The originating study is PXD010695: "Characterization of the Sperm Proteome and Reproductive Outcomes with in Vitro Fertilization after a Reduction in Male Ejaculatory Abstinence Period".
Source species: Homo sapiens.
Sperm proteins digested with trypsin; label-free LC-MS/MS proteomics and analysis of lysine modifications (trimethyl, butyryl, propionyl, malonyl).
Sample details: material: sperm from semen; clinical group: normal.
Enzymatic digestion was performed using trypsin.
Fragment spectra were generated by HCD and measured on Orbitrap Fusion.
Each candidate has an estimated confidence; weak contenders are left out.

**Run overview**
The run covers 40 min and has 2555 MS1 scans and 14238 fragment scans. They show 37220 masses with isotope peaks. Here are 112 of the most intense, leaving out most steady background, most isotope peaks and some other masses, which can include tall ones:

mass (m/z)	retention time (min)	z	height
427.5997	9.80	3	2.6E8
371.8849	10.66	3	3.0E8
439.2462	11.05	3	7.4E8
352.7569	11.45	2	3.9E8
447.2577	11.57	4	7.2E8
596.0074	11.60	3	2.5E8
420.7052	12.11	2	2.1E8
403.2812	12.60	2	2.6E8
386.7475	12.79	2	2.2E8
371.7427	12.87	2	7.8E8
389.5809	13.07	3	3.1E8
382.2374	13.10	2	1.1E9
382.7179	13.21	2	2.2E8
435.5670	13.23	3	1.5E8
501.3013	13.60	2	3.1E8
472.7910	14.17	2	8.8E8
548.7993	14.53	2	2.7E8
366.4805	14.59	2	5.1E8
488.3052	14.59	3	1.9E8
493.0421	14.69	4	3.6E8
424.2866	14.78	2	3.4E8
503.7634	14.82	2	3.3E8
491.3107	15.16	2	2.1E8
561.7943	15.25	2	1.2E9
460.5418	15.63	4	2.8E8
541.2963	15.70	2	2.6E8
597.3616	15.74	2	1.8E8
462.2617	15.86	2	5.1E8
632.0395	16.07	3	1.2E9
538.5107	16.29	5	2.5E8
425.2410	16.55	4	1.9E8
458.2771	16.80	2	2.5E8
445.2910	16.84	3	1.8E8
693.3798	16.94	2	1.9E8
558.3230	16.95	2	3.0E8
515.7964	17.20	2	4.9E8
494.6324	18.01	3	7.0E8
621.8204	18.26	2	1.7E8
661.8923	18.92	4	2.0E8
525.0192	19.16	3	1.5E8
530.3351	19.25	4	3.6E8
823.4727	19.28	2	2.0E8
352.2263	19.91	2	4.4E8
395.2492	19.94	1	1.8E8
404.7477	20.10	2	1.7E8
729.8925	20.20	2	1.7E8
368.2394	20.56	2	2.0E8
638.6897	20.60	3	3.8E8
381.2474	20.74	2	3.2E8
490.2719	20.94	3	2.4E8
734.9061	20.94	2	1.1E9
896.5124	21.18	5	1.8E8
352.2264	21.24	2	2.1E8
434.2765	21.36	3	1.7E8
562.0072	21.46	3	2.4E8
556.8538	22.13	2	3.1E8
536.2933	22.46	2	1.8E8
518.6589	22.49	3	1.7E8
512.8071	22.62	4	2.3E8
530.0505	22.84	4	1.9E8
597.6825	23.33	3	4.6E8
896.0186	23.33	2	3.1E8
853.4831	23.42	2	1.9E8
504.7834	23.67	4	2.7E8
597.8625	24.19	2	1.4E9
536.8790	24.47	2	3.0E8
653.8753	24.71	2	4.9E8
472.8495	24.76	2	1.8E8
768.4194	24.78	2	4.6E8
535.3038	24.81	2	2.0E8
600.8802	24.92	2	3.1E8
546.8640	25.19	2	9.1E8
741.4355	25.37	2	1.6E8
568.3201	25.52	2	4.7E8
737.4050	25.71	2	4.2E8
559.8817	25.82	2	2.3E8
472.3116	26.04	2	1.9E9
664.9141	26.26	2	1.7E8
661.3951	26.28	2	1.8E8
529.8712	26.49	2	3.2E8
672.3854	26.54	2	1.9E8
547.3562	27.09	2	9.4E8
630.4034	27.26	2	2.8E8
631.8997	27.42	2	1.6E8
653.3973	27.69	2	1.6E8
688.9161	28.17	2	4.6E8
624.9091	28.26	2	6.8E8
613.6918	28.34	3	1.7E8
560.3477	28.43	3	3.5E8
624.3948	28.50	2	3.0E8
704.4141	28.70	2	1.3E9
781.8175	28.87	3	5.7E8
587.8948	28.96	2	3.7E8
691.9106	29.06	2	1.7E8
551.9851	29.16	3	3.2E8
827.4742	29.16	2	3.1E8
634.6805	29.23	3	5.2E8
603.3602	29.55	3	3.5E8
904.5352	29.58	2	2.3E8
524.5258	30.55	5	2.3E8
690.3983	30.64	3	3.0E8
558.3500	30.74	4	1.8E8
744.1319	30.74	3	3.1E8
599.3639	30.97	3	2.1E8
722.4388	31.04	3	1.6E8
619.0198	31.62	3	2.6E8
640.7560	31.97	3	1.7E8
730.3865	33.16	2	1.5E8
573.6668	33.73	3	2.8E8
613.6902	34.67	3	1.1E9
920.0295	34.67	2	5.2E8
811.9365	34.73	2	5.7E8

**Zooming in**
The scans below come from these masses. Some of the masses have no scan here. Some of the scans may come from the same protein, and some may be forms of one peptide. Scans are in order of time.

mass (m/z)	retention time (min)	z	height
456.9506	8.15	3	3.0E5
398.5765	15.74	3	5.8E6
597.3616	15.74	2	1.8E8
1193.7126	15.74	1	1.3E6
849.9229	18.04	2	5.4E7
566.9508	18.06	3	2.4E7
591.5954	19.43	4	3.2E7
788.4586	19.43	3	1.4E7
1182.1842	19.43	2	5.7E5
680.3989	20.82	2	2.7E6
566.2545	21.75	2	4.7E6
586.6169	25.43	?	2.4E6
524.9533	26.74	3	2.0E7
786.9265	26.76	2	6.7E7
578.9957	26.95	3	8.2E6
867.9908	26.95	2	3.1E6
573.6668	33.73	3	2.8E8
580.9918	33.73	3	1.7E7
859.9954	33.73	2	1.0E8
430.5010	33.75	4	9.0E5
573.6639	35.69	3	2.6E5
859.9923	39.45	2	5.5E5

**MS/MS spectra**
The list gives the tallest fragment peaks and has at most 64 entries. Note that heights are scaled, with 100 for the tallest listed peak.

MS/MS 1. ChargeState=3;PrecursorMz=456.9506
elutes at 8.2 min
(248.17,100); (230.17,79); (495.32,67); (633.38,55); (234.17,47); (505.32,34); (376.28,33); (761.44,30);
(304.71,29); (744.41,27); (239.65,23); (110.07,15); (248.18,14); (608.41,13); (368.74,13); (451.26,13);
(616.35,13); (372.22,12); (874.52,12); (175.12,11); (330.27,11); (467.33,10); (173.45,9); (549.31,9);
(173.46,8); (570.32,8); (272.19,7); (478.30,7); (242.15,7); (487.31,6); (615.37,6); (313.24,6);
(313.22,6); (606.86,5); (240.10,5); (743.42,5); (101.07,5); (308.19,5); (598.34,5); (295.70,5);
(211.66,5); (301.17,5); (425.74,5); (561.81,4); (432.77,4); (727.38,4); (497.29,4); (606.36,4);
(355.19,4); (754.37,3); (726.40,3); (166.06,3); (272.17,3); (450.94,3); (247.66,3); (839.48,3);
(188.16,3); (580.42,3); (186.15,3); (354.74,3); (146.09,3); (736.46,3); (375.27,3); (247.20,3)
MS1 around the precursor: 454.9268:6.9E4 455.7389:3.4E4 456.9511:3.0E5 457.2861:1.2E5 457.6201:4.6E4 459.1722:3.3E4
Labelled peaks: 101.07 immonium Q, 110.07 immonium H, 230.17 cleaved tag, 239.65 b2-NH3^2, 242.15 internal LQ, 248.17 b2^2, 295.70 b3-H2O^2, 304.71 b3^2, 308.19 y3-H2O^2, 330.27 a1, 368.74 b4^2, 372.22 y4-H2O^2, 376.28 y1, 432.77 b5^2, 450.94 precursor-H2O^3, 467.33 a2, 478.30 b2-NH3, 487.31 y2-H2O, 495.32 b2, 497.29 b6^2, 505.32 y2, 580.42 a3, 608.41 b3, 615.37 y3-H2O, 616.35 y3-NH3, 633.38 y3, 736.46 b4, 743.42 y4-H2O, 744.41 y4-NH3, 761.44 y4, 874.52 y5
ID: K[TMT6plex]HLQQEK[TMT6plex]
Confidence: likely, 65%
Other contenders: [TMT6plex]-KHLQQEK[TMT6plex], long shot, 10%

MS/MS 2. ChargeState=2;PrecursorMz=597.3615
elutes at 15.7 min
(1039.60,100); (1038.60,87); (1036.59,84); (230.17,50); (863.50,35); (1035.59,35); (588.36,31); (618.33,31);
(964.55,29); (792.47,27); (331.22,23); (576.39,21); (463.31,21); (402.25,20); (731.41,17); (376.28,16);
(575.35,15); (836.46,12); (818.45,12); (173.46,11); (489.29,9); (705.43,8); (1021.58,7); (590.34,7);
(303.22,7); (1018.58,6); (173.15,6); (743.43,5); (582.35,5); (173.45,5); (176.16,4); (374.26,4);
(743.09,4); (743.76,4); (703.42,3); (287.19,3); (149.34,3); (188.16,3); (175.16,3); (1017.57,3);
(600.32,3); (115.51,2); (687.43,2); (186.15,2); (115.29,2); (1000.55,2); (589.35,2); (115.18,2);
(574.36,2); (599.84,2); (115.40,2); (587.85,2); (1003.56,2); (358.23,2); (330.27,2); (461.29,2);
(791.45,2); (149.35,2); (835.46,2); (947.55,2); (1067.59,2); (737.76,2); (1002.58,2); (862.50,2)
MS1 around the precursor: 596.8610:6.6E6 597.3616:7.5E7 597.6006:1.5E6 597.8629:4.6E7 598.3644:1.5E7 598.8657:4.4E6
Labelled peaks: 230.17 cleaved tag, 303.22 a1, 331.22 b1, 374.26 a2, 376.28 y1, 402.25 b2, 461.29 a3, 463.31 y2, 489.29 b3, 576.39 y3, 588.36 precursor-H2O^2, 590.34 a4, 600.32 b4-H2O, 618.33 b4, 687.43 y4-H2O, 703.42 a5, 705.43 y4, 731.41 b5, 792.47 y5, 818.45 b6, 863.50 y6
ID: [TMT6plex]-TASELSK[TMT6plex]
Confidence: near certain, 99%

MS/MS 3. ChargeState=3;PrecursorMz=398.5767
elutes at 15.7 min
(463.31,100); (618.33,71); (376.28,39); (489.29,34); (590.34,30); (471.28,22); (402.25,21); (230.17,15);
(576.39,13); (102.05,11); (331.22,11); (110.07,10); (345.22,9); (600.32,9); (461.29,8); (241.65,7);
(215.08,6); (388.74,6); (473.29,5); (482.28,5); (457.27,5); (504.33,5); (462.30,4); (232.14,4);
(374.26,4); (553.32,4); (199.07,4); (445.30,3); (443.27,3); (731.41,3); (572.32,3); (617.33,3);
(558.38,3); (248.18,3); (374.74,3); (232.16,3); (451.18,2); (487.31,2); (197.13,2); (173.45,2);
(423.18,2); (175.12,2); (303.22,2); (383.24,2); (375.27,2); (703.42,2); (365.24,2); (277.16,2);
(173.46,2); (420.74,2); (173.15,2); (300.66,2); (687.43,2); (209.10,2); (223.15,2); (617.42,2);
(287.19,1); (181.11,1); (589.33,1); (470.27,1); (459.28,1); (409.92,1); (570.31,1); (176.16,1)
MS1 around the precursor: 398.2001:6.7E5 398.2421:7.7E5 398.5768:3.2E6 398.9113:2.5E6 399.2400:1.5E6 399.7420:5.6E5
The same neutral mass as scan 2, in a different charge state and at about the same time. Shared peaks include that scan's b1, b2, b3, b4, b5, y1, y2 and y3.
Labelled peaks: 102.05 immonium E, 223.15 y2-H2O^2, 230.17 cleaved tag, 232.16 y2^2, 303.22 a1, 331.22 b1, 374.26 a2, 376.28 y1, 402.25 b2, 445.30 y2-H2O, 461.29 a3, 463.31 y2, 471.28 b3-H2O, 489.29 b3, 558.38 y3-H2O, 576.39 y3, 590.34 a4, 600.32 b4-H2O, 618.33 b4, 687.43 y4-H2O, 703.42 a5, 731.41 b5
ID: [TMT6plex]-TASELSK[TMT6plex]
Confidence: near certain, 99%

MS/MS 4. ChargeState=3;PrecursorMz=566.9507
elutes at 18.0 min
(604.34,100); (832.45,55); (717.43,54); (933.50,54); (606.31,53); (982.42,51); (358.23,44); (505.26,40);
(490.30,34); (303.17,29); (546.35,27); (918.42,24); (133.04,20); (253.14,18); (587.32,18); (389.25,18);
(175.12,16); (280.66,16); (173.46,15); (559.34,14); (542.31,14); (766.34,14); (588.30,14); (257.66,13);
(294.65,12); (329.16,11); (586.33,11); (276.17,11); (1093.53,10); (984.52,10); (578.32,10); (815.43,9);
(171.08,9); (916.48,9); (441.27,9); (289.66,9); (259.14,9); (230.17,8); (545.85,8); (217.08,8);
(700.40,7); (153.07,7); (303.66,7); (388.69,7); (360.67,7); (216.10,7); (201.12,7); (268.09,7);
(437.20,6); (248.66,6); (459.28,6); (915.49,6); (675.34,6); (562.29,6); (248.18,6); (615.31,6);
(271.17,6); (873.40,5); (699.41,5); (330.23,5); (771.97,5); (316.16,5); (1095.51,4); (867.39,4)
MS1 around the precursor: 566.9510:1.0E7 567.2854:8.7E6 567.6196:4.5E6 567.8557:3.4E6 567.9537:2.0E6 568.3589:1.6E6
Labelled peaks: 133.04 immonium C(cam), 175.12 y1, 216.10 internal NT, 217.08 internal TD, 230.17 cleaved tag, 259.14 y2-NH3, 276.17 y2, 330.23 a1, 358.23 b1, 389.25 y3, 441.27 b2-CH4SO, 490.30 y4, 505.26 b2, 542.31 b3-CH4SO, 578.32 a3, 586.33 y5-H2O, 587.32 y5-NH3, 588.30 b3-H2O, 604.34 y5, 606.31 b3, 699.41 y6-H2O, 700.40 y6-NH3, 717.43 y6, 766.34 b4, 815.43 y7-NH3, 832.45 y7, 867.39 b5, 915.49 y8-H2O, 916.48 y8-NH3, 918.42 b6-CH4SO, 933.50 y8, 982.42 b6, 1093.53 y9, 1095.51 b7
ID: [TMT6plex]-QM[Oxidation]TC[Carbamidomethyl]TDINTLTR
Confidence: near certain, 99%

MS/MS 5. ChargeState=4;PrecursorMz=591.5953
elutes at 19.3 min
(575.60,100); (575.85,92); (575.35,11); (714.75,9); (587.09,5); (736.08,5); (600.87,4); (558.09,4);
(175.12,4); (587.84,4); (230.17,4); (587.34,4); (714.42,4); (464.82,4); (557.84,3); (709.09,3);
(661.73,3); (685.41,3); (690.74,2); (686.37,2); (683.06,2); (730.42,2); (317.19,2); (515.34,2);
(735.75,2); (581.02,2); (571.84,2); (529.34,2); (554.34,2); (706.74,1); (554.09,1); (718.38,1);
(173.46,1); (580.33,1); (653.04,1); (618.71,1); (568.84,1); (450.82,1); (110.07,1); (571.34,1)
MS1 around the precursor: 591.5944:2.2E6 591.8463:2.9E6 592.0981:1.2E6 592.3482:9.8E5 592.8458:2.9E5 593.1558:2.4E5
Labelled peaks: 175.12 y1, 230.17 cleaved tag, 317.19 y3, 464.82 b4^2, 529.34 b5^2, 575.60 precursor-CH4SO^4, 575.85 precursor-CH4SO^4 isotope, 580.33 y8^2, 587.09 precursor-H2O^4, 587.34 precursor-NH3^4, 683.06 b11^3, 686.37 y10-CH4SO^2, 706.74 b12^3, 718.38 y10^2, 730.42 b13^3
ID: [TMT6plex]-ILK[TMT6plex]DEM[Oxidation]NK[TMT6plex]EIEAAR
Confidence: very likely, 90%

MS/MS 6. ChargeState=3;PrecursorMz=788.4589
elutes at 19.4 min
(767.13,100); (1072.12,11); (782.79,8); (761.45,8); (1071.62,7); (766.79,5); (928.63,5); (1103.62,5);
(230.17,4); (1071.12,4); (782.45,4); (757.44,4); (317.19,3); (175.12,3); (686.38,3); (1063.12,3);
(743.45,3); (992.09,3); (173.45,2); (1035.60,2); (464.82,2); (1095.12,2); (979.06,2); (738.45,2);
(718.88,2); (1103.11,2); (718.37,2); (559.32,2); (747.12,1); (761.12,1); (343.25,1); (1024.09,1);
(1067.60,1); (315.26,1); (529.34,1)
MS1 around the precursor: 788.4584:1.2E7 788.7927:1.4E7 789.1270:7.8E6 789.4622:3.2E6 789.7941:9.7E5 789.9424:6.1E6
The same neutral mass as scan 5, in a different charge state and at about the same time. Shared peaks include that scan's b4^2, b5^2, y1, y3 and y10^2.
Labelled peaks: 175.12 y1, 230.17 cleaved tag, 315.26 a1, 317.19 y3, 343.25 b1, 464.82 b4^2, 529.34 b5^2, 559.32 y5, 686.38 y10-CH4SO^2, 718.37 y10^2, 718.88 y10^2 isotope, 767.13 precursor-CH4SO^3, 782.45 precursor-H2O^3, 782.79 precursor-NH3^3, 928.63 b4, 1024.09 b11^2
ID: [TMT6plex]-ILK[TMT6plex]DEM[Oxidation]NK[TMT6plex]EIEAAR
Confidence: very likely, 90%

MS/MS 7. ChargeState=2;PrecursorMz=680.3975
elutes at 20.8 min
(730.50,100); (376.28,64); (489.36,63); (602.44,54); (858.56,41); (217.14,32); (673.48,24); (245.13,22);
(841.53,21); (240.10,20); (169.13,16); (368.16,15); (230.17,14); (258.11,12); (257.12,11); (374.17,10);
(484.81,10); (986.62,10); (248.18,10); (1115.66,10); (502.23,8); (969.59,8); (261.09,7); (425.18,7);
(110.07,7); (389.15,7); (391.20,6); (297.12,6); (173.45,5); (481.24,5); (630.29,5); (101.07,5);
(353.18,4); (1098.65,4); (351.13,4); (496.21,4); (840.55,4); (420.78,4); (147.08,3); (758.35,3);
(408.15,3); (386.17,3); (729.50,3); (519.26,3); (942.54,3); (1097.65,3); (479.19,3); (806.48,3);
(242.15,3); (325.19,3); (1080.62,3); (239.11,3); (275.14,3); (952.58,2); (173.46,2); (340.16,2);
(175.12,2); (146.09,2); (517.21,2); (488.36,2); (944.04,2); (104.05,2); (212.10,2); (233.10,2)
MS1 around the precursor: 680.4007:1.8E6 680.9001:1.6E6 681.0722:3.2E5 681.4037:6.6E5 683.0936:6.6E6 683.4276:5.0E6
Labelled peaks: 101.07 immonium Q, 104.05 immonium M, 217.14 a2, 230.17 cleaved tag, 233.10 internal ME-CO, 240.10 internal EQ-H2O, 242.15 internal GAL, 245.13 b2, 257.12 internal QQ, 258.11 internal EQ, 261.09 internal ME, 368.16 internal EQQ-H2O, 374.17 b3, 376.28 y1, 386.17 internal EQQ, 389.15 internal MEQ, 489.36 y2, 502.23 b4, 517.21 internal MEQQ, 602.44 y3, 630.29 b5, 673.48 y4, 730.50 y5, 758.35 b7, 841.53 y6-NH3, 858.56 y6, 969.59 y7-NH3, 986.62 y7, 1097.65 y8-H2O, 1115.66 y8
ID: LMEQQGALLK[TMT6plex]
Confidence: near certain, 99%

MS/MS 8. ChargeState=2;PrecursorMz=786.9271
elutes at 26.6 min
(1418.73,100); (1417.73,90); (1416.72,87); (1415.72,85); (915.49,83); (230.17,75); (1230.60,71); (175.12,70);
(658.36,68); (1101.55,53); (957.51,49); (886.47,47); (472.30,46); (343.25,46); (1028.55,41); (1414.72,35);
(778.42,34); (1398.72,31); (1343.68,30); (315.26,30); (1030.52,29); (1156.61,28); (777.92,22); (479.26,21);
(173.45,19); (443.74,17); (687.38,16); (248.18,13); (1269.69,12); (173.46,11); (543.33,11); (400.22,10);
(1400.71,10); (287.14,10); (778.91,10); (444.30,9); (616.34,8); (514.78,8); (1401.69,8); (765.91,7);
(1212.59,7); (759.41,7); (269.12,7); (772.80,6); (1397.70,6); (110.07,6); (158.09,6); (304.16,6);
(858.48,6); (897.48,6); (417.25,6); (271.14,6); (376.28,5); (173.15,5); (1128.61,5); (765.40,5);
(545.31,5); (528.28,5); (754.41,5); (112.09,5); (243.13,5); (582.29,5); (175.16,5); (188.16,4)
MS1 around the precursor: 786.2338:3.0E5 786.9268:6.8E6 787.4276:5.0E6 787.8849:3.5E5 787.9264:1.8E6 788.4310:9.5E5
Labelled peaks: 112.09 immonium R-NH3, 158.09 y1-NH3, 175.12 y1, 230.17 cleaved tag, 243.13 internal LE, 271.14 internal AAQ, 287.14 y2-NH3, 304.16 y2, 315.26 a1, 343.25 b1, 400.22 y3-NH3, 417.25 y3, 444.30 a2, 472.30 b2, 528.28 y4-NH3, 543.33 b3, 545.31 y4, 616.34 y5, 658.36 b4, 687.38 y6, 777.92 precursor-H2O^2, 778.42 precursor-H2O^2 isotope, 858.48 a6, 886.47 b6, 897.48 y8-H2O, 915.49 y8, 957.51 b7, 1028.55 b8, 1030.52 y9, 1101.55 y10, 1128.61 a9, 1156.61 b9, 1212.59 y11-H2O, 1230.60 y11, 1269.69 b10
ID: [TMT6plex]-LEADEVAAQLER
Confidence: near certain, 99%

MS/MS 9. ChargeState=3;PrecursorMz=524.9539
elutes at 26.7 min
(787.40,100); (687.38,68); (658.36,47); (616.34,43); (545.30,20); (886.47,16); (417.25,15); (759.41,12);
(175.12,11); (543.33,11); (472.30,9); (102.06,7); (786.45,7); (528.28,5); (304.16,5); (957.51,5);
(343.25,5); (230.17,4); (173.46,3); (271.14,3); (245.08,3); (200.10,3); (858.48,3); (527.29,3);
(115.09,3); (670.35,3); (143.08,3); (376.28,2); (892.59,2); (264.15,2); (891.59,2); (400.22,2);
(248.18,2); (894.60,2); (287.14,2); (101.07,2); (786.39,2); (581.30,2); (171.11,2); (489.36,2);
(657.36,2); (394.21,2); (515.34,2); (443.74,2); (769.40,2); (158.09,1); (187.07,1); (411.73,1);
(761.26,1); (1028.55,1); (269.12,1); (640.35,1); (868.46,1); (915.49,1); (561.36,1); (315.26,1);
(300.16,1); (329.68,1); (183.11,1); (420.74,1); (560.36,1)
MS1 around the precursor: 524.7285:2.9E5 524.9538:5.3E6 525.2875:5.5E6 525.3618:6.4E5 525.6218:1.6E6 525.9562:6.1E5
The same neutral mass as scan 8, in a different charge state and at about the same time. The peaks in common include scan 8's b8, y1, y2, y3, y4, y5, y6 and y8.
Labelled peaks: 101.07 immonium Q, 102.06 immonium E, 115.09 internal AA-CO, 143.08 internal AA, 158.09 y1-NH3, 171.11 internal VA, 175.12 y1, 187.07 internal AD, 200.10 internal AQ, 230.17 cleaved tag, 245.08 internal DE, 264.15 y4-H2O^2, 271.14 internal AAQ, 287.14 y2-NH3, 300.16 y5-NH3^2, 304.16 y2, 315.26 a1, 343.25 b1, 400.22 y3-NH3, 417.25 y3, 472.30 b2, 515.34 a3, 527.29 y4-H2O, 528.28 y4-NH3, 543.33 b3, 545.30 y4, 616.34 y5, 640.35 b4-H2O, 658.36 b4, 670.35 y6-NH3, 687.38 y6, 759.41 a5, 769.40 b5-H2O, 786.45 y7, 787.40 b5, 858.48 a6, 868.46 b6-H2O, 886.47 b6, 915.49 y8, 957.51 b7, 1028.55 b8
ID: [TMT6plex]-LEADEVAAQLER
Confidence: near certain, 99%

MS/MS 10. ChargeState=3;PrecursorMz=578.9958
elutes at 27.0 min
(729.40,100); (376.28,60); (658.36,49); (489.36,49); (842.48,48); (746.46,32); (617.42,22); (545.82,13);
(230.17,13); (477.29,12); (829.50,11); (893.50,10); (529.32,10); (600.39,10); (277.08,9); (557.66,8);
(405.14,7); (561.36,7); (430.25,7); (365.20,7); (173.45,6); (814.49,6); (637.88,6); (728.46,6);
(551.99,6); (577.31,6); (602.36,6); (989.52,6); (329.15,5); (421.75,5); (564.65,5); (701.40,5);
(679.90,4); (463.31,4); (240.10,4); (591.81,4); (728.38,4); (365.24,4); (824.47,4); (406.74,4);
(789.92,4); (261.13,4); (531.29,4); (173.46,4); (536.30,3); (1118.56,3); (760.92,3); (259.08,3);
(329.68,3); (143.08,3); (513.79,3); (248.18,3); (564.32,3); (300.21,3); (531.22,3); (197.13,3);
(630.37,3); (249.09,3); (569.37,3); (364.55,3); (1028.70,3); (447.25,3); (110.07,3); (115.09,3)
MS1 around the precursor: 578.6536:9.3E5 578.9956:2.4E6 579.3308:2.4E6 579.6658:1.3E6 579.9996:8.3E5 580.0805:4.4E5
Labelled peaks: 230.17 cleaved tag, 249.09 internal M[Oxidation]E-CO, 259.08 internal M[Oxidation]E-H2O, 261.13 internal IM[Oxidation], 277.08 internal M[Oxidation]E, 376.28 y1, 405.14 internal M[Oxidation]EQ, 430.25 b2, 447.25 y5^2, 489.36 y2, 529.32 b3, 557.66 precursor-CH4SO^3, 600.39 y3-NH3, 617.42 y3, 630.37 a4, 658.36 b4, 701.40 a5, 729.40 b5, 746.46 y4, 814.49 a6, 824.47 b6-H2O, 829.50 y5-CH4SO, 842.48 b6, 893.50 y5, 989.52 b7, 1118.56 b8
ID: [TMT6plex]-AEVEAIM[Oxidation]EQLK[TMT6plex]
Confidence: near certain, 99%

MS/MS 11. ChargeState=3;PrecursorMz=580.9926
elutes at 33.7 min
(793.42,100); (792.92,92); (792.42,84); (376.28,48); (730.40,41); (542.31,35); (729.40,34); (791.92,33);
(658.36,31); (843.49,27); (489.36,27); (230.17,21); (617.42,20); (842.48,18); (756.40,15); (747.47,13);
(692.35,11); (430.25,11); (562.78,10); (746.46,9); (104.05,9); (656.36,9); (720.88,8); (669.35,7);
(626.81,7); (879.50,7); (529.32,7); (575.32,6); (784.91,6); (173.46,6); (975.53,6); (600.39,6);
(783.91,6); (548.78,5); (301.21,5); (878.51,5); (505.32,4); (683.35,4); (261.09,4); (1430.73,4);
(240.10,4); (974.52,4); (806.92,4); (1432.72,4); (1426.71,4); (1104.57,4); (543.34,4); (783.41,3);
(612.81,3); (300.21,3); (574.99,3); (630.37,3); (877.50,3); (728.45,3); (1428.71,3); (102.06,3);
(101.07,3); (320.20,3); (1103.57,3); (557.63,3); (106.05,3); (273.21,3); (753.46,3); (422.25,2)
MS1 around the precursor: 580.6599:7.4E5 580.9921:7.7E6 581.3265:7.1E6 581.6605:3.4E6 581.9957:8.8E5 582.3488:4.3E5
Relative to scan 10, this peptide measures about 5.99 Da heavier. The peaks in common include scan 10's b2, b3, b4, b5, b6, y1, y2 and y3.
Labelled peaks: 101.07 immonium Q, 102.06 immonium E, 104.05 immonium M, 230.17 cleaved tag, 273.21 a1, 301.21 b1, 376.28 y1, 430.25 b2, 489.36 y2, 529.32 b3, 542.31 y7^2, 574.99 precursor-H2O^3, 575.32 precursor-NH3^3, 600.39 y3-NH3, 617.42 y3, 630.37 a4, 656.36 y9^2, 658.36 b4, 720.88 y10^2, 729.40 b5, 842.48 b6
ID: [TMT6plex]-AEVEAIMEQLK[TMT6plex] with a sodium ion in place of a proton (+21.982 Da) (unlocalised)
Confidence: very likely, 90%

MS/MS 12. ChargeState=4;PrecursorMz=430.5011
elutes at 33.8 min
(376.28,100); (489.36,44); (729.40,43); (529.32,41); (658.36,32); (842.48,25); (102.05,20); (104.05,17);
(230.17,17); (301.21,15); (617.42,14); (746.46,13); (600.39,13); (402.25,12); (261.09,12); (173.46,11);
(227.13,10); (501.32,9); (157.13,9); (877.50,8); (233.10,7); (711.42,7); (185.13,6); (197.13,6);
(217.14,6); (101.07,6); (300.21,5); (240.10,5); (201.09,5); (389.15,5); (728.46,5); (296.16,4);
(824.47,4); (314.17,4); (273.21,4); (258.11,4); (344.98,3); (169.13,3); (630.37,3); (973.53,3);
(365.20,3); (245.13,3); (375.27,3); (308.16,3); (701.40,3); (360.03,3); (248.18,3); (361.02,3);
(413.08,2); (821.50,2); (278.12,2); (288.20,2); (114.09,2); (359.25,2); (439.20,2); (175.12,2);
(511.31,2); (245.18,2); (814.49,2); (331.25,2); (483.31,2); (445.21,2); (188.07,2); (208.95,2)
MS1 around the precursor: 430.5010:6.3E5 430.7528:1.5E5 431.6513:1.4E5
Relative to scan 10, this peptide measures about 15.99 Da lighter. Recurring here: scan 10's b3, b4, b5, b6, y1, y2, y3 and y4. Moved by the same mass: that scan's b7 to 973.53, y5 to 877.50.
Labelled peaks: 101.07 immonium Q, 102.05 immonium E, 104.05 immonium M, 157.13 internal AI-CO, 185.13 internal AI, 201.09 internal EA, 217.14 internal IM-CO, 230.17 cleaved tag, 233.10 internal ME-CO, 240.10 internal EQ-H2O, 245.13 internal IM, 245.18 y2^2, 258.11 internal EQ, 261.09 internal ME, 273.21 a1, 296.16 internal EAI-H2O, 301.21 b1, 314.17 internal EAI, 359.25 y1-NH3, 376.28 y1, 389.15 internal MEQ, 402.25 a2, 445.21 internal EAIM, 489.36 y2, 501.32 a3, 511.31 b3-H2O, 529.32 b3, 600.39 y3-NH3, 617.42 y3, 630.37 a4, 658.36 b4, 701.40 a5, 728.46 y4-H2O, 729.40 b5, 746.46 y4, 814.49 a6, 824.47 b6-H2O, 842.48 b6, 877.50 y5, 973.53 b7
ID: [TMT6plex]-AEVEAIMEQLK[TMT6plex]
Confidence: near certain, 99%

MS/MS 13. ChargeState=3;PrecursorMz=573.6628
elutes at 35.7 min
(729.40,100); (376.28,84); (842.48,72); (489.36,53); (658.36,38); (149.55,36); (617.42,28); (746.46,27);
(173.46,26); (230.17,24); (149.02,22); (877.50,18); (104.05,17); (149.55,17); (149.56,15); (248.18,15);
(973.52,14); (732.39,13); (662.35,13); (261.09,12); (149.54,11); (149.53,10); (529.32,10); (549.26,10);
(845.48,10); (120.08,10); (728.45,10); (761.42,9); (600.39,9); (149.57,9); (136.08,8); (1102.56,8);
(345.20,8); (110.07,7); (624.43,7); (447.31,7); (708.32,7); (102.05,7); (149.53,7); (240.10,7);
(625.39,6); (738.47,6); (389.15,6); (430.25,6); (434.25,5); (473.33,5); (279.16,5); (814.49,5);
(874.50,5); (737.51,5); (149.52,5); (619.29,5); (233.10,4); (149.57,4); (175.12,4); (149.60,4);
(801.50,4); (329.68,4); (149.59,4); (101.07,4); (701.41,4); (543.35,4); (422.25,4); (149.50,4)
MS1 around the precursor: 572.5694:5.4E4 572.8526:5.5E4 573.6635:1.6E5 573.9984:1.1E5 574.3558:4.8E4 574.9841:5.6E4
Same neutral mass as scan 12, in a different charge state, but 2 min later. Recurring here: scan 12's b5, b6, b7, y1, y2, y3, y4 and y5.
Labelled peaks: 101.07 immonium Q, 102.05 immonium E, 104.05 immonium M, 230.17 cleaved tag, 233.10 internal ME-CO, 261.09 internal ME, 376.28 y1, 389.15 internal MEQ, 430.25 b2, 489.36 y2, 529.32 b3, 600.39 y3-NH3, 617.42 y3, 658.36 b4, 701.41 a5, 728.45 y4-H2O, 729.40 b5, 746.46 y4, 814.49 a6, 842.48 b6, 877.50 y5, 973.52 b7, 1102.56 b8
ID: [TMT6plex]-AEVEAIMEQLK[TMT6plex]
Confidence: near certain, 99%

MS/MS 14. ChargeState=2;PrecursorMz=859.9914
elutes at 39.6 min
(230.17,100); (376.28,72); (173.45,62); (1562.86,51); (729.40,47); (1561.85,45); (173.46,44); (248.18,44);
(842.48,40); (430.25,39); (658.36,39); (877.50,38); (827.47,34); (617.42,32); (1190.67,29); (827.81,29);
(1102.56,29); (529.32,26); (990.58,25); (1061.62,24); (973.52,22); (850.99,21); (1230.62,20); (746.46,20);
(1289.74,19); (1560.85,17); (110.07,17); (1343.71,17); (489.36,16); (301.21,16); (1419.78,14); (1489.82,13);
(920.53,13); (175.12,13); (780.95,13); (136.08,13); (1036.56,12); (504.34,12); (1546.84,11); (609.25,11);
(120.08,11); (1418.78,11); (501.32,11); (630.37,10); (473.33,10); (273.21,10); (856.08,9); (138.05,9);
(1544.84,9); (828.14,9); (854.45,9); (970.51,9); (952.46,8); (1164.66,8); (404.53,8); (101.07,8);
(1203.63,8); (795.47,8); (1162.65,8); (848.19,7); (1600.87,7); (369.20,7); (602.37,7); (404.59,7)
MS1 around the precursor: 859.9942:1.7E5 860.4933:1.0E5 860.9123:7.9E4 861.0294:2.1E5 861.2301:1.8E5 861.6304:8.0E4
The same neutral mass as scan 13, in a different charge state, but 4 min later. Recurring here: that scan's b6, b7, b8, y1, y2, y3, y4 and y5.
Labelled peaks: 101.07 immonium Q, 230.17 cleaved tag, 273.21 a1, 301.21 b1, 376.28 y1, 430.25 b2, 489.36 y2, 501.32 a3, 529.32 b3, 617.42 y3, 658.36 b4, 729.40 b5, 746.46 y4, 842.48 b6, 850.99 precursor-H2O^2, 877.50 y5, 973.52 b7, 990.58 y6, 1061.62 y7, 1102.56 b8, 1190.67 y8, 1230.62 b9, 1289.74 y9, 1343.71 b10, 1418.78 y10, 1419.78 y10 isotope
ID: [TMT6plex]-AEVEAIMEQLK[TMT6plex]
Confidence: near certain, 99%

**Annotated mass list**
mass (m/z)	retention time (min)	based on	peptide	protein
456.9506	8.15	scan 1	K[TMT6plex]HLQQEK[TMT6plex] (uncertain)	ODF2, if the peptide is right
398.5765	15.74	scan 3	[TMT6plex]-TASELSK[TMT6plex]	ODF2
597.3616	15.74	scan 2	[TMT6plex]-TASELSK[TMT6plex]	ODF2
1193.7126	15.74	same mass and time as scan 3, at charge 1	[TMT6plex]-TASELSK[TMT6plex]	ODF2
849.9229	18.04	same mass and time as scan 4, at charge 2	[TMT6plex]-QM[Oxidation]TC[Carbamidomethyl]TDINTLTR	ODF2
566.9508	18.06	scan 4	[TMT6plex]-QM[Oxidation]TC[Carbamidomethyl]TDINTLTR	ODF2
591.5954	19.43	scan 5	[TMT6plex]-ILK[TMT6plex]DEM[Oxidation]NK[TMT6plex]EIEAAR	ODF2
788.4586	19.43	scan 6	[TMT6plex]-ILK[TMT6plex]DEM[Oxidation]NK[TMT6plex]EIEAAR	ODF2
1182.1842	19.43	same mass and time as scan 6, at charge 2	[TMT6plex]-ILK[TMT6plex]DEM[Oxidation]NK[TMT6plex]EIEAAR	ODF2
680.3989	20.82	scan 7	LMEQQGALLK[TMT6plex]	ODF2
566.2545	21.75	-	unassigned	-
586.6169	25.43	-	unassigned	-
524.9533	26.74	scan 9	[TMT6plex]-LEADEVAAQLER	ODF2
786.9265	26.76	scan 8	[TMT6plex]-LEADEVAAQLER	ODF2
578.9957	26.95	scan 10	[TMT6plex]-AEVEAIM[Oxidation]EQLK[TMT6plex]	ODF2
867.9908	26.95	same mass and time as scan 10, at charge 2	[TMT6plex]-AEVEAIM[Oxidation]EQLK[TMT6plex]	ODF2
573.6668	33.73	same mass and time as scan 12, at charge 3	[TMT6plex]-AEVEAIMEQLK[TMT6plex]	ODF2
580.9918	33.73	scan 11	[TMT6plex]-AEVEAIMEQLK[TMT6plex] + a sodium ion in place of a proton (+21.982 Da) (site open)	ODF2
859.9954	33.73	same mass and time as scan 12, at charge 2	[TMT6plex]-AEVEAIMEQLK[TMT6plex]	ODF2
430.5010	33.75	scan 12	[TMT6plex]-AEVEAIMEQLK[TMT6plex]	ODF2
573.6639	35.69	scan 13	[TMT6plex]-AEVEAIMEQLK[TMT6plex]	ODF2
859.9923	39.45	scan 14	[TMT6plex]-AEVEAIMEQLK[TMT6plex]	ODF2

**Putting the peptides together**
- Scans 2, 3, 4, 5, 6, 7, 8, 9, 10, 11, 12, 13 and 14: 6 peptides of Outer dense fiber protein 2 (ODF2, Q5BJF6). These scans cover residues 240-251, 286-295, 334-340, 379-389, 555-566 and 573-586 of its 829 residues. Scan 1 may belong here too.